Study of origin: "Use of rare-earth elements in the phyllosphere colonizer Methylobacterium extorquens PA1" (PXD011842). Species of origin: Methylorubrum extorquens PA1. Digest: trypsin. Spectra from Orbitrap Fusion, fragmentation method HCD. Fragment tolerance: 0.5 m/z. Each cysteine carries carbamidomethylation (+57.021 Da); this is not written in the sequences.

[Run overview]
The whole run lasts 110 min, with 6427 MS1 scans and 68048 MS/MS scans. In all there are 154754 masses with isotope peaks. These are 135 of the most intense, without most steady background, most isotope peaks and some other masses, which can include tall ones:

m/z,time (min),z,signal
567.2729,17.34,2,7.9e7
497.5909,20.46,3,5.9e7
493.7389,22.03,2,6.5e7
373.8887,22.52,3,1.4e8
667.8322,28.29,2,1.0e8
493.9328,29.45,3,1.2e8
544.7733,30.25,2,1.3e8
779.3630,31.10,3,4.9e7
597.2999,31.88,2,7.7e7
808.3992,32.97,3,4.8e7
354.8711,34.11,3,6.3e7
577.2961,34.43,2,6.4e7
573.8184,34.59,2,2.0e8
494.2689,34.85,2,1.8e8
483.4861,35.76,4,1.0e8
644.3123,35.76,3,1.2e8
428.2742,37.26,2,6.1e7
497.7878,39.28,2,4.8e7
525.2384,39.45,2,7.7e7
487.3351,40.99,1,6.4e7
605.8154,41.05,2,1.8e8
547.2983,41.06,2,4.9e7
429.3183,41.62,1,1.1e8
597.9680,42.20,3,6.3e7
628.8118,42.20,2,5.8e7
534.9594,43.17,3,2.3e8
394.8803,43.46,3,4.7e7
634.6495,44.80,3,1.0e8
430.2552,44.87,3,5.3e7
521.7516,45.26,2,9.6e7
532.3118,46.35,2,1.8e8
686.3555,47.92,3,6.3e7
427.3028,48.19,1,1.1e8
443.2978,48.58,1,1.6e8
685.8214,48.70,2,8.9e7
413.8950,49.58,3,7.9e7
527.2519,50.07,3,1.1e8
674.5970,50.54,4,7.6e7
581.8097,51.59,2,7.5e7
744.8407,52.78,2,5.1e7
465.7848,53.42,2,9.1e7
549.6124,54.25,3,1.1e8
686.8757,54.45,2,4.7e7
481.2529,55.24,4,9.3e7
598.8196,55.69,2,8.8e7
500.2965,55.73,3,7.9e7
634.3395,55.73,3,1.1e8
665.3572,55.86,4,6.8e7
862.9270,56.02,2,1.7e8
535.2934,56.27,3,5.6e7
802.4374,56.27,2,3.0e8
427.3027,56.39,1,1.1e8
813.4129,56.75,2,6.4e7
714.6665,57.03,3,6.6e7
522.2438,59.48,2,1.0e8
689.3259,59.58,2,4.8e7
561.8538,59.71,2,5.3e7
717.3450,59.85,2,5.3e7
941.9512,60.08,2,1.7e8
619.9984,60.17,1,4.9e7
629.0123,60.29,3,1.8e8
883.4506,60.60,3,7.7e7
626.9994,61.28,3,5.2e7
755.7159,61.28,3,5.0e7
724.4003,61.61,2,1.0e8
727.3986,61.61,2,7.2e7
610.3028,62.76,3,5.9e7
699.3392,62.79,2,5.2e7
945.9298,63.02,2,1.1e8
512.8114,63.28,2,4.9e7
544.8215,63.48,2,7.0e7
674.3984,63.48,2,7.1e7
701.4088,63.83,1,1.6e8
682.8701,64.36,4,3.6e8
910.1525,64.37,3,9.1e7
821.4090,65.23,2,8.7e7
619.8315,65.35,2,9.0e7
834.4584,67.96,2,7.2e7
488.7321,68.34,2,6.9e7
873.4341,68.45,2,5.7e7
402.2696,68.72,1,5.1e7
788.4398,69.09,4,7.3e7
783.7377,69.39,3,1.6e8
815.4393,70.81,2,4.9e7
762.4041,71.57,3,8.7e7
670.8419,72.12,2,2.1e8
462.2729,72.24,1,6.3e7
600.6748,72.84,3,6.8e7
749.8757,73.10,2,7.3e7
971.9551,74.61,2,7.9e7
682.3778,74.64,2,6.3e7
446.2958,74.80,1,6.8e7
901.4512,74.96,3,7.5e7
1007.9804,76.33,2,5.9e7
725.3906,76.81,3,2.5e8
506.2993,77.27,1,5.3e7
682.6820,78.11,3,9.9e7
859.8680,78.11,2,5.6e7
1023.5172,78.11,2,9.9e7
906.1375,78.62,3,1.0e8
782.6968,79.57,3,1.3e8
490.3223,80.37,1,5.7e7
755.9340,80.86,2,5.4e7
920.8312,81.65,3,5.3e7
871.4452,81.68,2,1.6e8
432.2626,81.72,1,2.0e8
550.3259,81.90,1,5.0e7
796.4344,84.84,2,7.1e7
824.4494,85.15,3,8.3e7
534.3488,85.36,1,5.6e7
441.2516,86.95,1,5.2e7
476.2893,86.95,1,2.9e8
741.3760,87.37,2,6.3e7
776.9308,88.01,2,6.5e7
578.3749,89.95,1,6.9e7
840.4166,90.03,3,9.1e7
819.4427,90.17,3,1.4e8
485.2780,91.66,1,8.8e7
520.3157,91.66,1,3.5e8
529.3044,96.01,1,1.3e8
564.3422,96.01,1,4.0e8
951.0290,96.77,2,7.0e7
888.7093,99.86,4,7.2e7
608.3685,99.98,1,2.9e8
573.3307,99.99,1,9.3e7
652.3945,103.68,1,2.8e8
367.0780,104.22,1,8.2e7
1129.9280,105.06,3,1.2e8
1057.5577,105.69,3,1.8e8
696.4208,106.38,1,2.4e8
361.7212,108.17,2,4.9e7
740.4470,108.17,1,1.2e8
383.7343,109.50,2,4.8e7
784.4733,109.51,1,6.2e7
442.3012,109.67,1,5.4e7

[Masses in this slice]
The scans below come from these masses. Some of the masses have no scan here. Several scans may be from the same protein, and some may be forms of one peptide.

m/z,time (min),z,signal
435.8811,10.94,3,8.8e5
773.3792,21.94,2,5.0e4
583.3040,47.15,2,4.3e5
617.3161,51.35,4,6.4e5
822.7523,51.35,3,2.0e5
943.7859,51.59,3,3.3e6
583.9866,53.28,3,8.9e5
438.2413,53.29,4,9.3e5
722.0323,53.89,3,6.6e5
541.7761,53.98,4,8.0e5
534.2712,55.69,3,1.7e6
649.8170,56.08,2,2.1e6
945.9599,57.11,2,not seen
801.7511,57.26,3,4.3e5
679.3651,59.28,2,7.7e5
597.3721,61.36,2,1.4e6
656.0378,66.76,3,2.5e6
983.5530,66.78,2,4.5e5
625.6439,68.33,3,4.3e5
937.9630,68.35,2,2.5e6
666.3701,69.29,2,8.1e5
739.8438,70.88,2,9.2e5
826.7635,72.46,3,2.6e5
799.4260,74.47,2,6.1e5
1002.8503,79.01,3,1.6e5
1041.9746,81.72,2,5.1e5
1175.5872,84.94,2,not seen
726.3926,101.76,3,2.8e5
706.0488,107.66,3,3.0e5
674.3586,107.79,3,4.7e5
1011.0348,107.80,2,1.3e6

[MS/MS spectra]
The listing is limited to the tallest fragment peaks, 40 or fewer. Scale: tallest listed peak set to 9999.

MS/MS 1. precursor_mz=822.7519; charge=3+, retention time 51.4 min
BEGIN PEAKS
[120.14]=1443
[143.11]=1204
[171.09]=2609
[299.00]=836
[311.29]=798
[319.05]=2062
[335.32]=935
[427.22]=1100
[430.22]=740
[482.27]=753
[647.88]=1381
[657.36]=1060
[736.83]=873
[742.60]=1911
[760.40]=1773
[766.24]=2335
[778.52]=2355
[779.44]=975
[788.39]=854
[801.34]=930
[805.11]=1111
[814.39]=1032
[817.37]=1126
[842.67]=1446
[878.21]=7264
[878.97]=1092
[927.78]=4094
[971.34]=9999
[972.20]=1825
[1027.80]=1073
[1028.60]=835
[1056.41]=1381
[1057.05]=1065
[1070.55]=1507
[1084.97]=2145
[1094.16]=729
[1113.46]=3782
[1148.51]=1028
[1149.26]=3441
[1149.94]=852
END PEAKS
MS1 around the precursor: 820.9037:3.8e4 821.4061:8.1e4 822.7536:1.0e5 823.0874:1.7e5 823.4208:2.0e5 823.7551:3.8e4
Candidate: VAAGGGLSVAQEDIKVEGHAIECR [confident]
Peaks accounted for: 143.11 = a2, 171.09 = b2, 299.00 = b4, 335.32 = y2, 647.88 = y17^3+, 742.60 = y21^3+, 766.24 = y22^3+, 778.52 = y13^2+, 842.67 = y14^2+, 878.21 = y15^2+, 927.78 = y16^2+, 971.34 = y8, 972.20 = y8 isotope, 1027.80 = y18^2+, 1056.41 = y19^2+, 1070.55 = y9, 1084.97 = y20^2+, 1113.46 = y21^2+, 1148.51 = y22^2+

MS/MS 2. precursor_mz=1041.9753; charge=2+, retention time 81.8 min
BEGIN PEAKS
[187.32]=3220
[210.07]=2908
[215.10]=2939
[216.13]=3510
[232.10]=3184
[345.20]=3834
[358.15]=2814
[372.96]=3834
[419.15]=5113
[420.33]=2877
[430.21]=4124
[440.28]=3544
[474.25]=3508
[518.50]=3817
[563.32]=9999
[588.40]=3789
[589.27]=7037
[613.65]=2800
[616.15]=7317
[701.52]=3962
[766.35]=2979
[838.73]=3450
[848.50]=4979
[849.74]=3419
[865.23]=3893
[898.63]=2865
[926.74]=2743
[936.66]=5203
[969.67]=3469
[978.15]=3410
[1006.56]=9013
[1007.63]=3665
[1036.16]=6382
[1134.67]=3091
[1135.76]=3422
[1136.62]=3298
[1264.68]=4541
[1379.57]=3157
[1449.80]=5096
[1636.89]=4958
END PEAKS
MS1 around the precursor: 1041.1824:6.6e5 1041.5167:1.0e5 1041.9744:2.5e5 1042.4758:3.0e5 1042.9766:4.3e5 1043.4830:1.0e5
Candidate: SGAMTDAADQEASFLNELGR [confident]
Peaks accounted for: 215.10 = y2-NH3, 216.13 = b3, 232.10 = y2, 345.20 = y3, 430.21 = b5-H2O, 474.25 = y4, 563.32 = b6, 588.40 = y5, 701.52 = y6, 848.50 = y7, 1006.56 = y9, 1007.63 = y9 isotope, 1135.76 = y10, 1449.80 = y13

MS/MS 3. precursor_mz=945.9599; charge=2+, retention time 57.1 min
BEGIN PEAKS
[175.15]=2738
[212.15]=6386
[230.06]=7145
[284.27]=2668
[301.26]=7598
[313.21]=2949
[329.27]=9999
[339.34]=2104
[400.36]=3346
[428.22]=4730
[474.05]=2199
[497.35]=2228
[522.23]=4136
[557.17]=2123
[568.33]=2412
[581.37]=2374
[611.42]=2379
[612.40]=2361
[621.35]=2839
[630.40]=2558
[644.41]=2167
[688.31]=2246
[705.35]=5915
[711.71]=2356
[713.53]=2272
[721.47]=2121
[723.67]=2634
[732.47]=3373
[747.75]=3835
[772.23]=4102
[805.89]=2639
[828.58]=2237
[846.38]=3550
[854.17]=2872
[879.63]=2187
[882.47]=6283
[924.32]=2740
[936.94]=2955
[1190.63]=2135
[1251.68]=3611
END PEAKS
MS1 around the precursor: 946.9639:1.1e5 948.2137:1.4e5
Candidate: ASAVVDTSDVPVEVM[Oxidation]AER [probable]
Peaks accounted for: 175.15 = y1, 212.15 = b3-H2O, 230.06 = b3, 329.27 = b4, 428.22 = b5, 522.23 = y4, 621.35 = y5, 644.41 = b7, 732.47 = y13^2+, 846.38 = b9, 936.94 = precursor-H2O^2+

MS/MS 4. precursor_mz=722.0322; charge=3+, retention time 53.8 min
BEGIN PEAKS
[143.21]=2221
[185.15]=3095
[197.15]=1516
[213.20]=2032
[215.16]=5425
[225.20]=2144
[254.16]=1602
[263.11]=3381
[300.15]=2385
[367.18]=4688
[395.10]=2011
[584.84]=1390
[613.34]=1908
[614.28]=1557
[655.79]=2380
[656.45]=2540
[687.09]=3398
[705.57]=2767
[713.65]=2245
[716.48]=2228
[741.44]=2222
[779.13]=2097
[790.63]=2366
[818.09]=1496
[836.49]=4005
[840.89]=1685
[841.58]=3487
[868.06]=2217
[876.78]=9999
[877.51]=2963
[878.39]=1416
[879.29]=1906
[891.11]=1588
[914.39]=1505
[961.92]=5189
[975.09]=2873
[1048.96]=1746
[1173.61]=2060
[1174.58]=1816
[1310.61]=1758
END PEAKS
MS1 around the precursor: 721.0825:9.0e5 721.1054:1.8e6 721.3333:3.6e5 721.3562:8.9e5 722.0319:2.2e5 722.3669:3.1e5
Candidate: ELGIATVAVHSTADADAMHVR [confident]
Peaks accounted for: 215.16 = a2, 225.20 = b2-H2O, 300.15 = b3, 395.10 = b4-H2O, 584.84 = y17^3+, 613.34 = y5, 655.79 = y12^2+, 705.57 = y13^2+, 790.63 = y15^2+, 836.49 = b9-H2O, 840.89 = y16^2+, 876.78 = y17^2+, 877.51 = b18^2+, 914.39 = y8, 961.92 = y19^2+, 1173.61 = y11, 1174.58 = y11 isotope, 1310.61 = y12

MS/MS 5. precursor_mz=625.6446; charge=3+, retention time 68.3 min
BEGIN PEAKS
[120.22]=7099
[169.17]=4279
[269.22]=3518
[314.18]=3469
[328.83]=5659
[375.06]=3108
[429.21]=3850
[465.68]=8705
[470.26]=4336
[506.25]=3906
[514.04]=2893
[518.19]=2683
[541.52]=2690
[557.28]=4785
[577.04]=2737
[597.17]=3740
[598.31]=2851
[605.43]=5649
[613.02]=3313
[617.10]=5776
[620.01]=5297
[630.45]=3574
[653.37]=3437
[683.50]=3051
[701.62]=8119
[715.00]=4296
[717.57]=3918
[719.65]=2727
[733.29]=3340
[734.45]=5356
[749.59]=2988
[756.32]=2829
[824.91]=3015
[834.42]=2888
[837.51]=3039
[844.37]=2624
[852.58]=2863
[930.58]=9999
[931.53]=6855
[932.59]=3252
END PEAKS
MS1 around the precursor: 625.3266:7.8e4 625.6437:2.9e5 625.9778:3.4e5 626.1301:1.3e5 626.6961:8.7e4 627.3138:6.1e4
Candidate: ASAVVDTSDVPVEVMAER [probable]
Peaks accounted for: 506.25 = y4, 605.43 = y5, 620.01 = precursor-H2O^3+, 734.45 = y6, 930.58 = y8, 931.53 = y8 isotope

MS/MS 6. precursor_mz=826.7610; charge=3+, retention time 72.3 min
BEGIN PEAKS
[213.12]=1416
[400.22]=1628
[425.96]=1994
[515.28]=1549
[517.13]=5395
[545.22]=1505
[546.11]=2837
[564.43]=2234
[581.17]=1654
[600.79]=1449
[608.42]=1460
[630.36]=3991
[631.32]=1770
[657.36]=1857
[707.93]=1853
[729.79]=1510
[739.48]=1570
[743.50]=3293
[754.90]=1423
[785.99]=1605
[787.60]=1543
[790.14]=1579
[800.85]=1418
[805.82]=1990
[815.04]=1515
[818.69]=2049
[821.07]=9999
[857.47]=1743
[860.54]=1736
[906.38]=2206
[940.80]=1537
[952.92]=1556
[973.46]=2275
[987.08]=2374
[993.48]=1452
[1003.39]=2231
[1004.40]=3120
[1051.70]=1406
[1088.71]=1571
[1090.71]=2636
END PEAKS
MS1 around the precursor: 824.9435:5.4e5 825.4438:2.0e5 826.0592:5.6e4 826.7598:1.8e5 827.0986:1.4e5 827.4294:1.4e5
Candidate: KIGPGQYINTGGSDPSYLIGDLGR [probable]
Peaks accounted for: 517.13 = y5, 581.17 = b6, 630.36 = y6, 631.32 = y6 isotope, 743.50 = y7 or b15^2+, 821.07 = precursor-H2O^3+, 857.47 = b8, 906.38 = y8, 993.48 = y9, 1004.40 = y19-H2O^2+, 1090.71 = y10 or y21^2+

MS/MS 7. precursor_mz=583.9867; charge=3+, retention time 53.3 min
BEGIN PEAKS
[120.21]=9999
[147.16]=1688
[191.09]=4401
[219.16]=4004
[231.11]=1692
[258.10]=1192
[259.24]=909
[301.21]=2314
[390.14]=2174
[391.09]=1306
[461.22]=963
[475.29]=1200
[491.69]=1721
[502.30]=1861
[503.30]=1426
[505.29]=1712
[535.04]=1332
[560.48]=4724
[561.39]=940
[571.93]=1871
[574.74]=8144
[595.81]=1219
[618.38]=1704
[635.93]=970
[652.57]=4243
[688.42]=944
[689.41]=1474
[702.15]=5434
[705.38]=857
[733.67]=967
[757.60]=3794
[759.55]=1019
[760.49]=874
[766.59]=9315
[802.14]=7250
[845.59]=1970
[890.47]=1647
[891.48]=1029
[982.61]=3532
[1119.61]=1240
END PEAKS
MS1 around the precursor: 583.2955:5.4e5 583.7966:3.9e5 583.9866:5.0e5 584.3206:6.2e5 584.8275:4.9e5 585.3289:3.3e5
Candidate: FAEVLAHHNIGFIGPK [confident]
Peaks accounted for: 120.21 = imm F, 147.16 = y1, 191.09 = a2, 219.16 = b2, 301.21 = y3, 491.69 = y9^2+, 535.04 = y15^3+, 560.48 = y10^2+, 561.39 = y5, 618.38 = y6, 652.57 = y12^2+, 702.15 = y13^2+, 757.60 = y14-H2O^2+, 766.59 = y14^2+, 802.14 = y15^2+, 845.59 = y8, 982.61 = y9, 1119.61 = y10

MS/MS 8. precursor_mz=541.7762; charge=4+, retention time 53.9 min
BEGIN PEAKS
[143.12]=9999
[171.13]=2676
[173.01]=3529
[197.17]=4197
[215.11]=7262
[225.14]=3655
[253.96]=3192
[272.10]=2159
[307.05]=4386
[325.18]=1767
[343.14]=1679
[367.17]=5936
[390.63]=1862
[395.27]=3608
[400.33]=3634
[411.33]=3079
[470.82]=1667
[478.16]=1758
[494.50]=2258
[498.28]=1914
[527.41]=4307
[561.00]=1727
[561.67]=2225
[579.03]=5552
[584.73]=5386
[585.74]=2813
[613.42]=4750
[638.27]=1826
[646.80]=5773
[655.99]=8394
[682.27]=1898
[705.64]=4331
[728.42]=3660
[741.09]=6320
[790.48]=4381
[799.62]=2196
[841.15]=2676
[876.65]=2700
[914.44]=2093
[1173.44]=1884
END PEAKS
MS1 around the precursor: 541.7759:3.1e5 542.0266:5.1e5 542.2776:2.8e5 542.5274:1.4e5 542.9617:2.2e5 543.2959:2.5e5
Same neutral mass as scan 4, in a different charge state and at about the same time. The peaks in common include that scan's y8, y11, y12^2+, y13^2+, y15^2+, y16^2+, y17^2+ and y17^3+.
Candidate: ELGIATVAVHSTADADAMHVR [confident]
Peaks accounted for: 215.11 = a2, 225.14 = b2-H2O, 272.10 = a3 or y4^2+, 395.27 = b4-H2O, 400.33 = y7^2+, 411.33 = y3, 470.82 = y13^3+, 494.50 = y14^3+, 527.41 = y15^3+, 561.00 = y16^3+, 584.73 = y17^3+, 613.42 = y5, 655.99 = y12^2+, 705.64 = y13^2+, 728.42 = y6, 741.09 = y14^2+, 790.48 = y15^2+, 799.62 = y7, 841.15 = y16^2+, 876.65 = y17^2+, 914.44 = y8, 1173.44 = y11

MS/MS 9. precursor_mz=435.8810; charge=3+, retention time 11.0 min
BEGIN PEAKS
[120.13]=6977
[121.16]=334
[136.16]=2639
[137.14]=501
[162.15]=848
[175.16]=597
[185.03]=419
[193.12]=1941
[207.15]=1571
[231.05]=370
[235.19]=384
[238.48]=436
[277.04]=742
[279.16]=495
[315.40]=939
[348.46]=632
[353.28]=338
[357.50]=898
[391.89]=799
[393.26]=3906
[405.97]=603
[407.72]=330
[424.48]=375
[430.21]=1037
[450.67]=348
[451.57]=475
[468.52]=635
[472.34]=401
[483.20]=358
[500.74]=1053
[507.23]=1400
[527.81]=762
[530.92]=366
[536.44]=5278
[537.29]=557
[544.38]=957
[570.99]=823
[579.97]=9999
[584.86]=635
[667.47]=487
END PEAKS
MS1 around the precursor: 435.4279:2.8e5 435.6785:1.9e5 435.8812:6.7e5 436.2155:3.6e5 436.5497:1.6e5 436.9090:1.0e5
Candidate: FSGNDTGGRRPAA [possible]
Peaks accounted for: 120.13 = imm F, 207.15 = a2, 235.19 = b2, 393.26 = y8^2+, 430.21 = precursor-H2O^3+, 450.67 = y9^2+, 536.44 = y11^2+, 570.99 = y12-H2O^2+, 579.97 = y12^2+

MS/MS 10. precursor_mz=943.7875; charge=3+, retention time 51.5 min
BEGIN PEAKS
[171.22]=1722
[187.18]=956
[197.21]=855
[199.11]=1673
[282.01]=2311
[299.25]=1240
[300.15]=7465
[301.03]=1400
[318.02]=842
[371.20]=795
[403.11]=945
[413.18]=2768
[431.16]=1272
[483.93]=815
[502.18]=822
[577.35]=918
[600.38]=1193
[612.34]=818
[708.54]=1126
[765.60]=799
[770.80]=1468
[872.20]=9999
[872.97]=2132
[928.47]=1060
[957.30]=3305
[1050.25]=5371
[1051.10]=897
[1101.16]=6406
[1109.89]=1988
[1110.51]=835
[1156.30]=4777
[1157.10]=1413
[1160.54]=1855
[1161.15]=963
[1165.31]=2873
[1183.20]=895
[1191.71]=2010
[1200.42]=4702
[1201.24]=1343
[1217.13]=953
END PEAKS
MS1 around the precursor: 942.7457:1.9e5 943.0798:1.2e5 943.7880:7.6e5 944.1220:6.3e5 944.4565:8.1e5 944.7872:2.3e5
Candidate: DTTIAQTGEGIPDDSGRPVQVDETEAK [probable]
Peaks accounted for: 199.11 = b2-H2O, 300.15 = b3-H2O, 318.02 = b3, 413.18 = b4-H2O, 431.16 = b4, 502.18 = b5, 577.35 = y5, 612.34 = b6-H2O, 708.54 = y13^2+, 765.60 = y14^2+, 770.80 = b16-H2O^2+ or y22-H2O^3+, 872.20 = y16^2+, 928.47 = y17^2+, 957.30 = y18^2+, 1050.25 = y20^2+, 1191.71 = b23^2+, 1200.42 = y23^2+

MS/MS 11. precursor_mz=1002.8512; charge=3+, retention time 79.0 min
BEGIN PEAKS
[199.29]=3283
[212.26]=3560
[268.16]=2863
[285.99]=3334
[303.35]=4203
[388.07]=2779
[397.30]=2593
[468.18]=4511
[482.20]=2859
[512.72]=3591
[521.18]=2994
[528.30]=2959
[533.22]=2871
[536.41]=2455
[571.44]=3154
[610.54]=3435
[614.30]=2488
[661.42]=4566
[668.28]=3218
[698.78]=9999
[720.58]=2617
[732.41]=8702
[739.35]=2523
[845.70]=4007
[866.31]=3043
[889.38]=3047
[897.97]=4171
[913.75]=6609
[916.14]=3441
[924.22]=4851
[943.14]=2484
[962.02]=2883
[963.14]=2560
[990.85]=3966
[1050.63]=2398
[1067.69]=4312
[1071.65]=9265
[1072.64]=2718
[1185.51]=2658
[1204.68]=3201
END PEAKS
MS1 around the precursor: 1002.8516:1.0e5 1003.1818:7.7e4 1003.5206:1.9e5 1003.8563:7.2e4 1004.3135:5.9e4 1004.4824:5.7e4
Candidate: VSVVATGIEPALISADSPNNPEIAQTEQR [probable]
Peaks accounted for: 268.16 = b3-H2O, 303.35 = y2, 533.22 = y4, 536.41 = y9^2+, 614.30 = b7, 661.42 = y5, 732.41 = y6, 845.70 = y7 or b18-H2O^2+, 1071.65 = y9, 1072.64 = y9 isotope, 1185.51 = y10

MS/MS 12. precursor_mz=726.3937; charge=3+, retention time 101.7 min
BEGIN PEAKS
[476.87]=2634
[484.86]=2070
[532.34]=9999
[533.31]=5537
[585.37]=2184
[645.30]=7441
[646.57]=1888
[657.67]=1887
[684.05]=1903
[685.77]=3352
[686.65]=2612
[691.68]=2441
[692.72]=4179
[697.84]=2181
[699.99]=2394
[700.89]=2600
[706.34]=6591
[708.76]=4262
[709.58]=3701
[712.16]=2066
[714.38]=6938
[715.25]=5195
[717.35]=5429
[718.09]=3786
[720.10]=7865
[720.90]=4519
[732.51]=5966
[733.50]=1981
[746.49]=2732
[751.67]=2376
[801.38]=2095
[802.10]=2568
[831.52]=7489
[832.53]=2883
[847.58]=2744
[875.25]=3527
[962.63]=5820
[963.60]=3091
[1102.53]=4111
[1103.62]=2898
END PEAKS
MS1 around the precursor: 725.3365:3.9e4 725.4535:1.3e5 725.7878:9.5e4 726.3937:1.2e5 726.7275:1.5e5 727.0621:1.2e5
Candidate: RALDEFVVDGIDTTLPLFR [confident]
Peaks accounted for: 532.34 = y4, 585.37 = b5, 732.51 = b6, 733.50 = b6 isotope, 746.49 = y6, 831.52 = b7, 832.53 = b7 isotope, 847.58 = y7, 962.63 = y8, 963.60 = y8 isotope, 1102.53 = b10, 1103.62 = b10 isotope

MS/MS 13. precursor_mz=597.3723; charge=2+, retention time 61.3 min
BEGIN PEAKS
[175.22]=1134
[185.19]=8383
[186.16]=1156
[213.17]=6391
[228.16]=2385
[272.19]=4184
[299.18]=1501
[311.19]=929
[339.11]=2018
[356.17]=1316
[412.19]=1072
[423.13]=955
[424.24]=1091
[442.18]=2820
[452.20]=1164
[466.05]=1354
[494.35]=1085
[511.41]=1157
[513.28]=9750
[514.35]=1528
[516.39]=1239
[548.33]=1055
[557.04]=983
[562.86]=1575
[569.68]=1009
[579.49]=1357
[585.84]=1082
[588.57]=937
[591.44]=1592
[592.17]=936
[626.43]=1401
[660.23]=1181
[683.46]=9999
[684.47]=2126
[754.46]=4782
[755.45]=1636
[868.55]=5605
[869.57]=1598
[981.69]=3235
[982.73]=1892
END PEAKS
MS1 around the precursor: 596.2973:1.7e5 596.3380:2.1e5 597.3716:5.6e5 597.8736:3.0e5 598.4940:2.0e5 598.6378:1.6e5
Candidate: LVLNAGIAAVPR [confident]
Peaks accounted for: 175.22 = y1, 185.19 = a2, 213.17 = b2, 272.19 = y2, 424.24 = y4-H2O, 442.18 = y4, 494.35 = b5-NH3, 511.41 = b5, 513.28 = y5, 514.35 = y5 isotope, 588.57 = precursor-H2O^2+, 626.43 = y6, 683.46 = y7, 684.47 = y7 isotope, 754.46 = y8, 755.45 = y8 isotope, 868.55 = y9, 869.57 = y9 isotope, 981.69 = y10, 982.73 = y10 isotope

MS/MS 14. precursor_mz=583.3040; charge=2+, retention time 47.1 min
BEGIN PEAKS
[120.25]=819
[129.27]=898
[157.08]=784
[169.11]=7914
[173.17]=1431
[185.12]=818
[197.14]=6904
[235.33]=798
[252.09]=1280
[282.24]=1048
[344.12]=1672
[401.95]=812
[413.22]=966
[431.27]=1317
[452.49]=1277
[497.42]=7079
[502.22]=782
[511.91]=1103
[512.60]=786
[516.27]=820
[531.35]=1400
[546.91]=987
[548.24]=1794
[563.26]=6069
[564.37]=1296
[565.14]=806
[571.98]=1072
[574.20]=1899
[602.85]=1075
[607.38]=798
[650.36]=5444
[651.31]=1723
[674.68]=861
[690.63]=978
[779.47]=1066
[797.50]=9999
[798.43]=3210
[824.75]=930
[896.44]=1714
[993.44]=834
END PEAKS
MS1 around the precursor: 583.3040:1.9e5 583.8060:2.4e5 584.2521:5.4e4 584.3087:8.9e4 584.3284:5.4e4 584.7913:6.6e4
Candidate: ATPVFSPYAGR [confident]
Peaks accounted for: 120.25 = imm F, 157.08 = y1-H2O, 173.17 = b2, 252.09 = b3-H2O, 282.24 = y5^2+, 497.42 = y9^2+, 516.27 = b5, 563.26 = y5, 564.37 = y5 isotope, 574.20 = precursor-H2O^2+, 650.36 = y6, 651.31 = y6 isotope, 779.47 = y7-H2O, 797.50 = y7, 798.43 = y7 isotope, 896.44 = y8, 993.44 = y9

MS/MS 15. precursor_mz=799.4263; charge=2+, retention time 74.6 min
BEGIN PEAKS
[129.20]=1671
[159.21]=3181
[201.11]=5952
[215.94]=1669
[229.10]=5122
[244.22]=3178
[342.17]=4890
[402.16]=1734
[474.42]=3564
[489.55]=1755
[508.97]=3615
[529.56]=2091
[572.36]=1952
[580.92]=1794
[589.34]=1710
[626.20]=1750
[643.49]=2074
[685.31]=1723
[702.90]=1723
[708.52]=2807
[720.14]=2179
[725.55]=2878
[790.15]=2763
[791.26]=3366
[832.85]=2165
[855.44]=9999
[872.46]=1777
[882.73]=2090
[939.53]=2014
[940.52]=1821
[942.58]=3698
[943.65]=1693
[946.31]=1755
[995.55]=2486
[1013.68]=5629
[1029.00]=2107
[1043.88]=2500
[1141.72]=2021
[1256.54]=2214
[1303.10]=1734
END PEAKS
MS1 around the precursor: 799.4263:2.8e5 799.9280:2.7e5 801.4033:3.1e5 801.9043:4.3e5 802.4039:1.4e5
Candidate: DLLDQASPDQIALAK [confident]
Peaks accounted for: 129.20 = y1-H2O, 201.11 = a2, 229.10 = b2, 342.17 = b3, 402.16 = y4, 643.49 = y6, 685.31 = y13^2+, 725.55 = b7-H2O, 791.26 = precursor-NH3^2+, 855.44 = y8, 942.58 = y9, 943.65 = y9 isotope, 995.55 = y10-H2O, 1013.68 = y10, 1141.72 = y11, 1256.54 = y12

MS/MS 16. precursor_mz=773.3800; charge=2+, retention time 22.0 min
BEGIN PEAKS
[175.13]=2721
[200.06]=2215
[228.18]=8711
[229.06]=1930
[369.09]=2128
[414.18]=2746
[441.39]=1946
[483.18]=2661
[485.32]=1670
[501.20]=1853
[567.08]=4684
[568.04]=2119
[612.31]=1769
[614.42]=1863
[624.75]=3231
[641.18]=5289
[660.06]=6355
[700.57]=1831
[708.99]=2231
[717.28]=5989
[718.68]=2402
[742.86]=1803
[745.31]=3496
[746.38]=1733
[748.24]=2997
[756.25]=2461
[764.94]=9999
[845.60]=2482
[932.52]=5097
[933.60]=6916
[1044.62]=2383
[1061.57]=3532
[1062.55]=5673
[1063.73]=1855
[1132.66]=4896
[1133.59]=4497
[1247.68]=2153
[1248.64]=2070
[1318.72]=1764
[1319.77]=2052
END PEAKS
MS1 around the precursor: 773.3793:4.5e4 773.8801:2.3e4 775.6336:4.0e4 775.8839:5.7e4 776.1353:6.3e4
Candidate: LNADAESGENKLER [confident]
Peaks accounted for: 175.13 = y1, 200.06 = a2, 228.18 = b2, 414.18 = b4, 485.32 = b5, 567.08 = y10^2+, 614.42 = b6, 624.75 = y11^2+, 660.06 = y12^2+, 717.28 = y13^2+, 845.60 = y7, 932.52 = y8, 1044.62 = y9-NH3, 1061.57 = y9, 1132.66 = y10, 1247.68 = y11, 1248.64 = y11 isotope, 1318.72 = y12

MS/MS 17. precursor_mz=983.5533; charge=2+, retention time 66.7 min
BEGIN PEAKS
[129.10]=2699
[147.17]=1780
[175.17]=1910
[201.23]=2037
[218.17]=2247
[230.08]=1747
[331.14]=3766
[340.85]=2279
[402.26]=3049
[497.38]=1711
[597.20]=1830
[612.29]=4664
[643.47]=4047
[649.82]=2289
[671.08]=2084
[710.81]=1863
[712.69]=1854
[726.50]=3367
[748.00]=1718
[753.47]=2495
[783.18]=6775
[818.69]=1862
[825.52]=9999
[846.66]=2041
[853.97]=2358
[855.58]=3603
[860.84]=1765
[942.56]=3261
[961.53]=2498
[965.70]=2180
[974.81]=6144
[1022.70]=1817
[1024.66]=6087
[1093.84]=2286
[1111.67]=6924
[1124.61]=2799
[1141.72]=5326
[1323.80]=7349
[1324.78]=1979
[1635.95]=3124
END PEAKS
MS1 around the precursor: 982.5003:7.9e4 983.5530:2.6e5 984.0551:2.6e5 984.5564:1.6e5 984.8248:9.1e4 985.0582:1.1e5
Against scan 15, the neutral mass is about 368.25 Da heavier. Shared peaks include that scan's y4, y6, y8, y9 and y11.
Candidate: VIRDLLDQASPDQIALAK [confident]
Peaks accounted for: 129.10 = y1-H2O, 147.17 = y1, 201.23 = y2-NH3, 218.17 = y2, 331.14 = y3, 402.26 = y4, 497.38 = y5-H2O, 643.47 = y6, 726.50 = b13^2+, 783.18 = b14^2+, 818.69 = b15^2+, 825.52 = b7, 855.58 = y8, 942.56 = y9, 974.81 = precursor-H2O^2+, 1024.66 = b9, 1111.67 = b10, 1124.61 = y11-NH3, 1141.72 = y11, 1323.80 = b12, 1324.78 = b12 isotope, 1635.95 = b15

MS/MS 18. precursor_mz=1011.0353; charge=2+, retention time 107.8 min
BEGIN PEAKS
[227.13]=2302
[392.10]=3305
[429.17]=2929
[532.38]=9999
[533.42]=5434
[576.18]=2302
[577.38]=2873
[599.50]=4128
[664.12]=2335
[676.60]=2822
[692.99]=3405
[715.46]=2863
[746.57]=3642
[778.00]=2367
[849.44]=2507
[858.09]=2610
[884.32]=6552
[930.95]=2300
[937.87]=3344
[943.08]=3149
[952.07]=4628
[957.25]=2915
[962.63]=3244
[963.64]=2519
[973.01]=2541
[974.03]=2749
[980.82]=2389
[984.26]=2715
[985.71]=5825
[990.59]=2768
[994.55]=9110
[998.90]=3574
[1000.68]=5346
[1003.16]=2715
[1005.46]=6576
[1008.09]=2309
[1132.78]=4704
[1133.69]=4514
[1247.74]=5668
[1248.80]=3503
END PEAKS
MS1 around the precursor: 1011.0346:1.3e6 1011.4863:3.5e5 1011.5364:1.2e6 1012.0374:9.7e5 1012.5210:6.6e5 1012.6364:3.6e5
Relative to scan 12, this peptide measures about 156.10 Da lighter. The peaks in common include that scan's y4, y6 and y8. Shifted by that mass: that scan's b5 to 429.17 (b4 here), b6 to 576.18 (b5 here).
Candidate: ALDEFVVDGIDTTLPLFR [probable]
Peaks accounted for: 429.17 = b4, 532.38 = y4, 576.18 = b5, 746.57 = y6, 962.63 = y8, 963.64 = y8 isotope, 1132.78 = y10, 1247.74 = y11, 1248.80 = y11 isotope

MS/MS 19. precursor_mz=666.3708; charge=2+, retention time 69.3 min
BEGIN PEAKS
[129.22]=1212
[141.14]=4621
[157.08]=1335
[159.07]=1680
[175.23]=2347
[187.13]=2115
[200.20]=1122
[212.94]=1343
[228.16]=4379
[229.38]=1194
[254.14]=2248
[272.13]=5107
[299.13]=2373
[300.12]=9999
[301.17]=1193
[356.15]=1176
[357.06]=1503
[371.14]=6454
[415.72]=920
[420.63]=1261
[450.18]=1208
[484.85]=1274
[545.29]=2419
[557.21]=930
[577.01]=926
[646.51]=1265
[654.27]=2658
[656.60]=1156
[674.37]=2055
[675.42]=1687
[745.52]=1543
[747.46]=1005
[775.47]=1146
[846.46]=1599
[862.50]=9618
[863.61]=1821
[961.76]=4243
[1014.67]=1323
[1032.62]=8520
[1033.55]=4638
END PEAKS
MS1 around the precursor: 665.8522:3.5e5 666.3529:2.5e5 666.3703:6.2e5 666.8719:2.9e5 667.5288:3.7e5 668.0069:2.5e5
Candidate: LWAVSETLTGVR [confident]
Peaks accounted for: 157.08 = y1-H2O, 159.07 = imm W, 175.23 = y1, 272.13 = a2, 300.12 = b2, 371.14 = b3, 545.29 = y5, 557.21 = b5, 646.51 = y6, 775.47 = y7, 862.50 = y8, 863.61 = y8 isotope, 961.76 = y9, 1014.67 = y10-H2O, 1032.62 = y10, 1033.55 = y10 isotope

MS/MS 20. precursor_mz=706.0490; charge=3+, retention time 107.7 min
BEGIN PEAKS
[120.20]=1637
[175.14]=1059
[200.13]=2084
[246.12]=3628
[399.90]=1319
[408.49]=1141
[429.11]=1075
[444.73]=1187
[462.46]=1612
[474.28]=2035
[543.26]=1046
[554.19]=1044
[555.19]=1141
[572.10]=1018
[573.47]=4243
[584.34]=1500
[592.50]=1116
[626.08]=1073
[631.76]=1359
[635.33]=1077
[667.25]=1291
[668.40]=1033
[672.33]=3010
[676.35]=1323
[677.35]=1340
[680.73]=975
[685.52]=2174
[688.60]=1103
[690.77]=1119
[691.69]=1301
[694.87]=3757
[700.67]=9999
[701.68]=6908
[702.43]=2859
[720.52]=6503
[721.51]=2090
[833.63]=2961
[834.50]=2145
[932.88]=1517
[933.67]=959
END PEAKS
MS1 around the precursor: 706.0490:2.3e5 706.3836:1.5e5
Candidate: AQTEAAILEADAVLFVIDAR [confident]
Peaks accounted for: 120.20 = imm F, 175.14 = y1, 200.13 = b2, 246.12 = y2, 474.28 = y4, 573.47 = y5, 685.52 = b7, 720.52 = y6, 721.51 = y6 isotope, 833.63 = y7, 932.88 = y8

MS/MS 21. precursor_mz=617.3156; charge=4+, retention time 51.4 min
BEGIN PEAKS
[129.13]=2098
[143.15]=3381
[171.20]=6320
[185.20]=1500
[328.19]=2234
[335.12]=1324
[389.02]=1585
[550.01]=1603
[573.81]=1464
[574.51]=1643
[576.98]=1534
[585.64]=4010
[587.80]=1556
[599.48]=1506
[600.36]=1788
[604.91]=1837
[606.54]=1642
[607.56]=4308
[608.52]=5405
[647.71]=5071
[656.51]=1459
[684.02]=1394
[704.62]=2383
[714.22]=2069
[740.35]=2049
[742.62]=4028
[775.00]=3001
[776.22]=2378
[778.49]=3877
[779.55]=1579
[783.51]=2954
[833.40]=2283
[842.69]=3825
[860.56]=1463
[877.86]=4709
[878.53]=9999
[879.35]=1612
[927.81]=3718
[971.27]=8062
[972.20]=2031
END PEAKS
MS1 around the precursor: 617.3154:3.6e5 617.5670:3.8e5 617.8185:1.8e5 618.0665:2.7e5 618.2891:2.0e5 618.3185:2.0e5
The same neutral mass as scan 1, at another charge and at about the same time. Shared peaks include that scan's b2, y2, y13^2+, y15^2+, y16^2+, y17^3+ and y21^3+.
Candidate: VAAGGGLSVAQEDIKVEGHAIECR [confident]
Peaks accounted for: 143.15 = a2, 171.20 = b2, 328.19 = a5, 335.12 = y2, 585.64 = y15^3+, 647.71 = y17^3+, 656.51 = y11^2+, 704.62 = y19^3+, 714.22 = y12^2+, 742.62 = y21^3+, 778.49 = y13^2+, 783.51 = b10, 842.69 = y14^2+ or y7, 877.86 = y15^2+, 927.81 = y16^2+, 971.27 = y17^2+ or y8

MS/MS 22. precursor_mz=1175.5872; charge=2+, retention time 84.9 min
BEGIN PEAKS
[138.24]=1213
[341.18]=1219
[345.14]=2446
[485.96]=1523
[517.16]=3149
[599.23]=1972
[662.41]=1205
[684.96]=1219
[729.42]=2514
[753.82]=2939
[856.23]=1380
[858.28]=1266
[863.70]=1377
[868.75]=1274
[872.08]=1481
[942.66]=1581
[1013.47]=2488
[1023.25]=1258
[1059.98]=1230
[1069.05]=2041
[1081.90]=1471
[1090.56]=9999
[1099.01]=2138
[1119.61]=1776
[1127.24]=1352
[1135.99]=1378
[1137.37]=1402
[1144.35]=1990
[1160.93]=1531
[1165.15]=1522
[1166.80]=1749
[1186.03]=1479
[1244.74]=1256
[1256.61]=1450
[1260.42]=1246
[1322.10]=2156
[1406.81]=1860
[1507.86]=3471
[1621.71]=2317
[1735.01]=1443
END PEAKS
Candidate: IGPGQYINTGGSDPSYLIGDLGR [probable]
Peaks accounted for: 345.14 = y3, 517.16 = y5, 599.23 = b6-NH3, 729.42 = b7, 1013.47 = y19^2+, 1090.56 = y10, 1166.80 = precursor-H2O^2+, 1260.42 = b13, 1406.81 = y14, 1507.86 = y15, 1621.71 = y16, 1735.01 = y17

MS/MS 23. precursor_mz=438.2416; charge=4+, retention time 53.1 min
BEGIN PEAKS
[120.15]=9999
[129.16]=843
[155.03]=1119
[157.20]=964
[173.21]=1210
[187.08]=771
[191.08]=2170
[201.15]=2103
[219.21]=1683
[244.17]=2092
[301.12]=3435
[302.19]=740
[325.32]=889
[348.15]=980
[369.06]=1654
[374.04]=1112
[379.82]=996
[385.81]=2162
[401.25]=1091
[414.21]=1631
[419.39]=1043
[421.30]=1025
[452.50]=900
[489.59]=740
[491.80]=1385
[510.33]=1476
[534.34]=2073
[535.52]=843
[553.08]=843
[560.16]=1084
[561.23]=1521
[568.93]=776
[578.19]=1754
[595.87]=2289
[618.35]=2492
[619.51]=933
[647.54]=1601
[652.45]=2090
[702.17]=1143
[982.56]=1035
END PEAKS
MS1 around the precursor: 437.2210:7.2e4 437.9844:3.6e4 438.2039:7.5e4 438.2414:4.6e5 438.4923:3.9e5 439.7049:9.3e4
Same neutral mass as scan 7, at another charge and at about the same time. The peaks in common include scan 7's b2, y3, y5, y6, y9, y9^2+, y12^2+ and y13^2+.
Candidate: FAEVLAHHNIGFIGPK [confident]
Peaks accounted for: 120.15 = imm F, 191.08 = a2, 201.15 = b2-H2O, 219.21 = b2, 244.17 = y2, 301.12 = y3, 348.15 = b3, 374.04 = y10^3+, 414.21 = y4, 491.80 = y9^2+, 510.33 = b9^2+, 560.16 = b5 or y10^2+, 561.23 = y5, 618.35 = y6, 619.51 = y6 isotope, 652.45 = y12^2+, 702.17 = y13^2+, 982.56 = y9

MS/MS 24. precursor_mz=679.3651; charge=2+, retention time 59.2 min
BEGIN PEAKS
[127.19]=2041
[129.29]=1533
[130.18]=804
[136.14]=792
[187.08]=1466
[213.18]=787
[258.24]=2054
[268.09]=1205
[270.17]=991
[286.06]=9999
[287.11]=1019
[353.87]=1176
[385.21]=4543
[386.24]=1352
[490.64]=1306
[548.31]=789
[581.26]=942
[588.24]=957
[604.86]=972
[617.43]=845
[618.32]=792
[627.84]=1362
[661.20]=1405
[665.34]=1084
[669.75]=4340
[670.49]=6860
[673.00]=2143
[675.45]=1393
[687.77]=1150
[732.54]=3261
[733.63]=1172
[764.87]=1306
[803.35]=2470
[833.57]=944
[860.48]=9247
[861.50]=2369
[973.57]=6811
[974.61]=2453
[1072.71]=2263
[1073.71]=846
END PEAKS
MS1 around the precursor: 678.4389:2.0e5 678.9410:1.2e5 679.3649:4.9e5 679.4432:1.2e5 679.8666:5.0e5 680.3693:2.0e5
Candidate: VWVLGAGNAVESR [confident]
Peaks accounted for: 258.24 = a2, 268.09 = b2-H2O, 286.06 = b2, 385.21 = b3, 386.24 = b3 isotope, 665.34 = b7-H2O, 670.49 = precursor-H2O^2+, 675.45 = y6, 732.54 = y7, 733.63 = y7 isotope, 803.35 = y8, 860.48 = y9, 861.50 = y9 isotope, 973.57 = y10, 974.61 = y10 isotope, 1072.71 = y11, 1073.71 = y11 isotope

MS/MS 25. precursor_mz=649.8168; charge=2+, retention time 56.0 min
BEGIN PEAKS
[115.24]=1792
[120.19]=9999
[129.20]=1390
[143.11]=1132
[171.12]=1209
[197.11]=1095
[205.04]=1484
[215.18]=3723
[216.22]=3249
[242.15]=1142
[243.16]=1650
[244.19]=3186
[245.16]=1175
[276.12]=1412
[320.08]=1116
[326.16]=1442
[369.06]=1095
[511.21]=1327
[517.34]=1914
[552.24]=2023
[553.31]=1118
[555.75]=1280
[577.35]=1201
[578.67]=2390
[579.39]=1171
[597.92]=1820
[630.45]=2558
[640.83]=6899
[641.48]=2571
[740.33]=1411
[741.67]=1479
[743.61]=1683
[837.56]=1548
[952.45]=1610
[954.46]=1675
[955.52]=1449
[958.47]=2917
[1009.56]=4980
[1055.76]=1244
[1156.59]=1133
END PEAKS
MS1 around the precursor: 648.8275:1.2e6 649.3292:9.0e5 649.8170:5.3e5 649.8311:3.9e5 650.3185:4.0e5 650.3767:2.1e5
Candidate: AAFGDDAVYLEK [confident]
Peaks accounted for: 120.19 = imm F, 143.11 = b2, 276.12 = y2, 552.24 = y4, 577.35 = b6, 578.67 = y10^2+, 640.83 = precursor-H2O^2+, 837.56 = y7, 952.45 = y8, 1009.56 = y9, 1156.59 = y10

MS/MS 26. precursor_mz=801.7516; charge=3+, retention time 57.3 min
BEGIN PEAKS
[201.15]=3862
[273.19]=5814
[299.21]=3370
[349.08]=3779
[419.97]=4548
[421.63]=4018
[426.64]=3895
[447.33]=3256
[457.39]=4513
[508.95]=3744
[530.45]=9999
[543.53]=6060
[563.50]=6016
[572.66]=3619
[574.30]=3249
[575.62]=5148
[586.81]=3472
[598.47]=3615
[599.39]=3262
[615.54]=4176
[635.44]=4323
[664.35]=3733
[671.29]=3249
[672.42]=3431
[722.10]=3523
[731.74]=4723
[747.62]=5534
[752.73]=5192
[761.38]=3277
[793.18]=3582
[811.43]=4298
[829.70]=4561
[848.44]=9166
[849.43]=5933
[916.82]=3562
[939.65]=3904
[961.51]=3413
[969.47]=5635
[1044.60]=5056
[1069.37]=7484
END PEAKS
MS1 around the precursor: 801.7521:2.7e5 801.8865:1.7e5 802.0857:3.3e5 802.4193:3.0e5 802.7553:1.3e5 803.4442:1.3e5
Candidate: VTTLKELQTAQNDLTTAQNDAK [probable]
Peaks accounted for: 201.15 = b2, 447.33 = y4, 457.39 = b8^2+, 543.53 = b5, 575.62 = y5, 672.42 = b6, 722.10 = b13^2+, 747.62 = y7, 848.44 = y8, 849.43 = y8 isotope, 961.51 = y9

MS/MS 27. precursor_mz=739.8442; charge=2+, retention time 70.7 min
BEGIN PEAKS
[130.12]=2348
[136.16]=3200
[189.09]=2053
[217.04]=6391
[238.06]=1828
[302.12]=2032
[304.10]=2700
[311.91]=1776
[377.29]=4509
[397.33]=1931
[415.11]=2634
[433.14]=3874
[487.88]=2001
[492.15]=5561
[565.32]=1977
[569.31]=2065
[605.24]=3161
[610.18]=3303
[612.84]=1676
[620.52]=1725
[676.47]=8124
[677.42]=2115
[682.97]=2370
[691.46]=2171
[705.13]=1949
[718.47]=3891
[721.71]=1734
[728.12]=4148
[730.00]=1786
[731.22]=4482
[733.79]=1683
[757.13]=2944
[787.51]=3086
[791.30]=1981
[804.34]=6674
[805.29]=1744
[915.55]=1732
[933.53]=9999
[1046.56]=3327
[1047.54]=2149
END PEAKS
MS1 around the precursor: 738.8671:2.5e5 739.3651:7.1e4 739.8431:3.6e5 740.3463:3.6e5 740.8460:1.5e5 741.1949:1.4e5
Candidate: SESELEQALDMAR [confident]
Peaks accounted for: 189.09 = a2, 217.04 = b2, 304.10 = b3, 377.29 = y3, 415.11 = b4-H2O, 433.14 = b4, 492.15 = y4, 605.24 = y5, 676.47 = y6, 677.42 = y6 isotope, 731.22 = precursor-H2O^2+, 804.34 = y7, 805.29 = y7 isotope, 933.53 = y8, 1046.56 = y9, 1047.54 = y9 isotope

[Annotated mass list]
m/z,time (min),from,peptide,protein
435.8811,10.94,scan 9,FSGNDTGGRRPAA (uncertain),"a variant or close relative of aroK, if the peptide is right"
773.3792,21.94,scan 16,LNADAESGENKLER,Amino acid transporter (A0A1S1P7C6)
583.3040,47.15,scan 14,ATPVFSPYAGR,Efflux RND transporter periplasmic adaptor subunit (A0AAX3WK98)
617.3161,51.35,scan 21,VAAGGGLSVAQEDIKVEGHAIECR,accC
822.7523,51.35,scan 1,VAAGGGLSVAQEDIKVEGHAIECR,accC
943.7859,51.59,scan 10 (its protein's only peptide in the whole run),DTTIAQTGEGIPDDSGRPVQVDETEAK,Uncharacterized protein (A0A1S1P2I6) (rests on one peptide)
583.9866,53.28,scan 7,FAEVLAHHNIGFIGPK,accC
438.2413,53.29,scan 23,FAEVLAHHNIGFIGPK,accC
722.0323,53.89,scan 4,ELGIATVAVHSTADADAMHVR,accC
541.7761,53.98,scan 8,ELGIATVAVHSTADADAMHVR,accC
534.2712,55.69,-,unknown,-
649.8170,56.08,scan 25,AAFGDDAVYLEK,accC
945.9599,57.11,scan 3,ASAVVDTSDVPVEVM[Oxidation]AER,aroK
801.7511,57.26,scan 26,VTTLKELQTAQNDLTTAQNDAK,Efflux RND transporter periplasmic adaptor subunit (A0AAX3WK98)
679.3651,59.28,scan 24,VWVLGAGNAVESR,Efflux RND transporter periplasmic adaptor subunit (A0AAX3WK98)
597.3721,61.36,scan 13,LVLNAGIAAVPR,SDR family oxidoreductase (A0A2N9AN09)
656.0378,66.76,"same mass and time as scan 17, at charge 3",VIRDLLDQASPDQIALAK,aroK
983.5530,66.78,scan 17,VIRDLLDQASPDQIALAK,aroK
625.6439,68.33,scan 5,ASAVVDTSDVPVEVMAER,aroK
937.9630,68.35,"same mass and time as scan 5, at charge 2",ASAVVDTSDVPVEVMAER,aroK
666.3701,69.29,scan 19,LWAVSETLTGVR,SDR family oxidoreductase (A0A2N9AN09)
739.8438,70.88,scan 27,SESELEQALDMAR,accC
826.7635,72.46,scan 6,KIGPGQYINTGGSDPSYLIGDLGR,Efflux RND transporter periplasmic adaptor subunit (A0AAX3WK98)
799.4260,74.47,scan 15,DLLDQASPDQIALAK,aroK
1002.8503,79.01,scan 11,VSVVATGIEPALISADSPNNPEIAQTEQR,ftsZ
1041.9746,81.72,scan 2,SGAMTDAADQEASFLNELGR,aroK
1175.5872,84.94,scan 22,IGPGQYINTGGSDPSYLIGDLGR,Efflux RND transporter periplasmic adaptor subunit (A0AAX3WK98)
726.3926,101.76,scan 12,RALDEFVVDGIDTTLPLFR,accC
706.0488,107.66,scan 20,AQTEAAILEADAVLFVIDAR,engA
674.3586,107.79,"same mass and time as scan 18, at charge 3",ALDEFVVDGIDTTLPLFR,accC
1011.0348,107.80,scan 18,ALDEFVVDGIDTTLPLFR,accC

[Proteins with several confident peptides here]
- Scans 1, 4, 7, 8, 12, 18, 21, 23, 25 and 27: 7 peptides of Biotin carboxylase (accC, A0A1S1P342, Methylorubrum extorquens). These scans cover residues 23-43, 91-106, 173-185, 190-201, 314-337 and 403-421 of its 455 residues.
- Scans 2, 3, 5, 15 and 17: 4 peptides of Shikimate kinase (aroK, A0A2N9ASR7, Methylorubrum extorquens). These scans cover residues 14-33, 101-118 and 277-294 of its 315 residues. Scan 9 may belong here too.
- Scans 6, 14, 22, 24 and 26: 5 peptides of Efflux RND transporter periplasmic adaptor subunit (KEC54_07025, A0AAX3WK98, Methylorubrum extorquens). These scans cover residues 97-107, 172-193, 243-266 and 365-377 of its 417 residues.
- Scans 13 and 19: 2 peptides of SDR family oxidoreductase (KEC54_20445, A0A2N9AN09, Methylorubrum extorquens). These scans cover residues 98-109 and 292-303 of its 306 residues.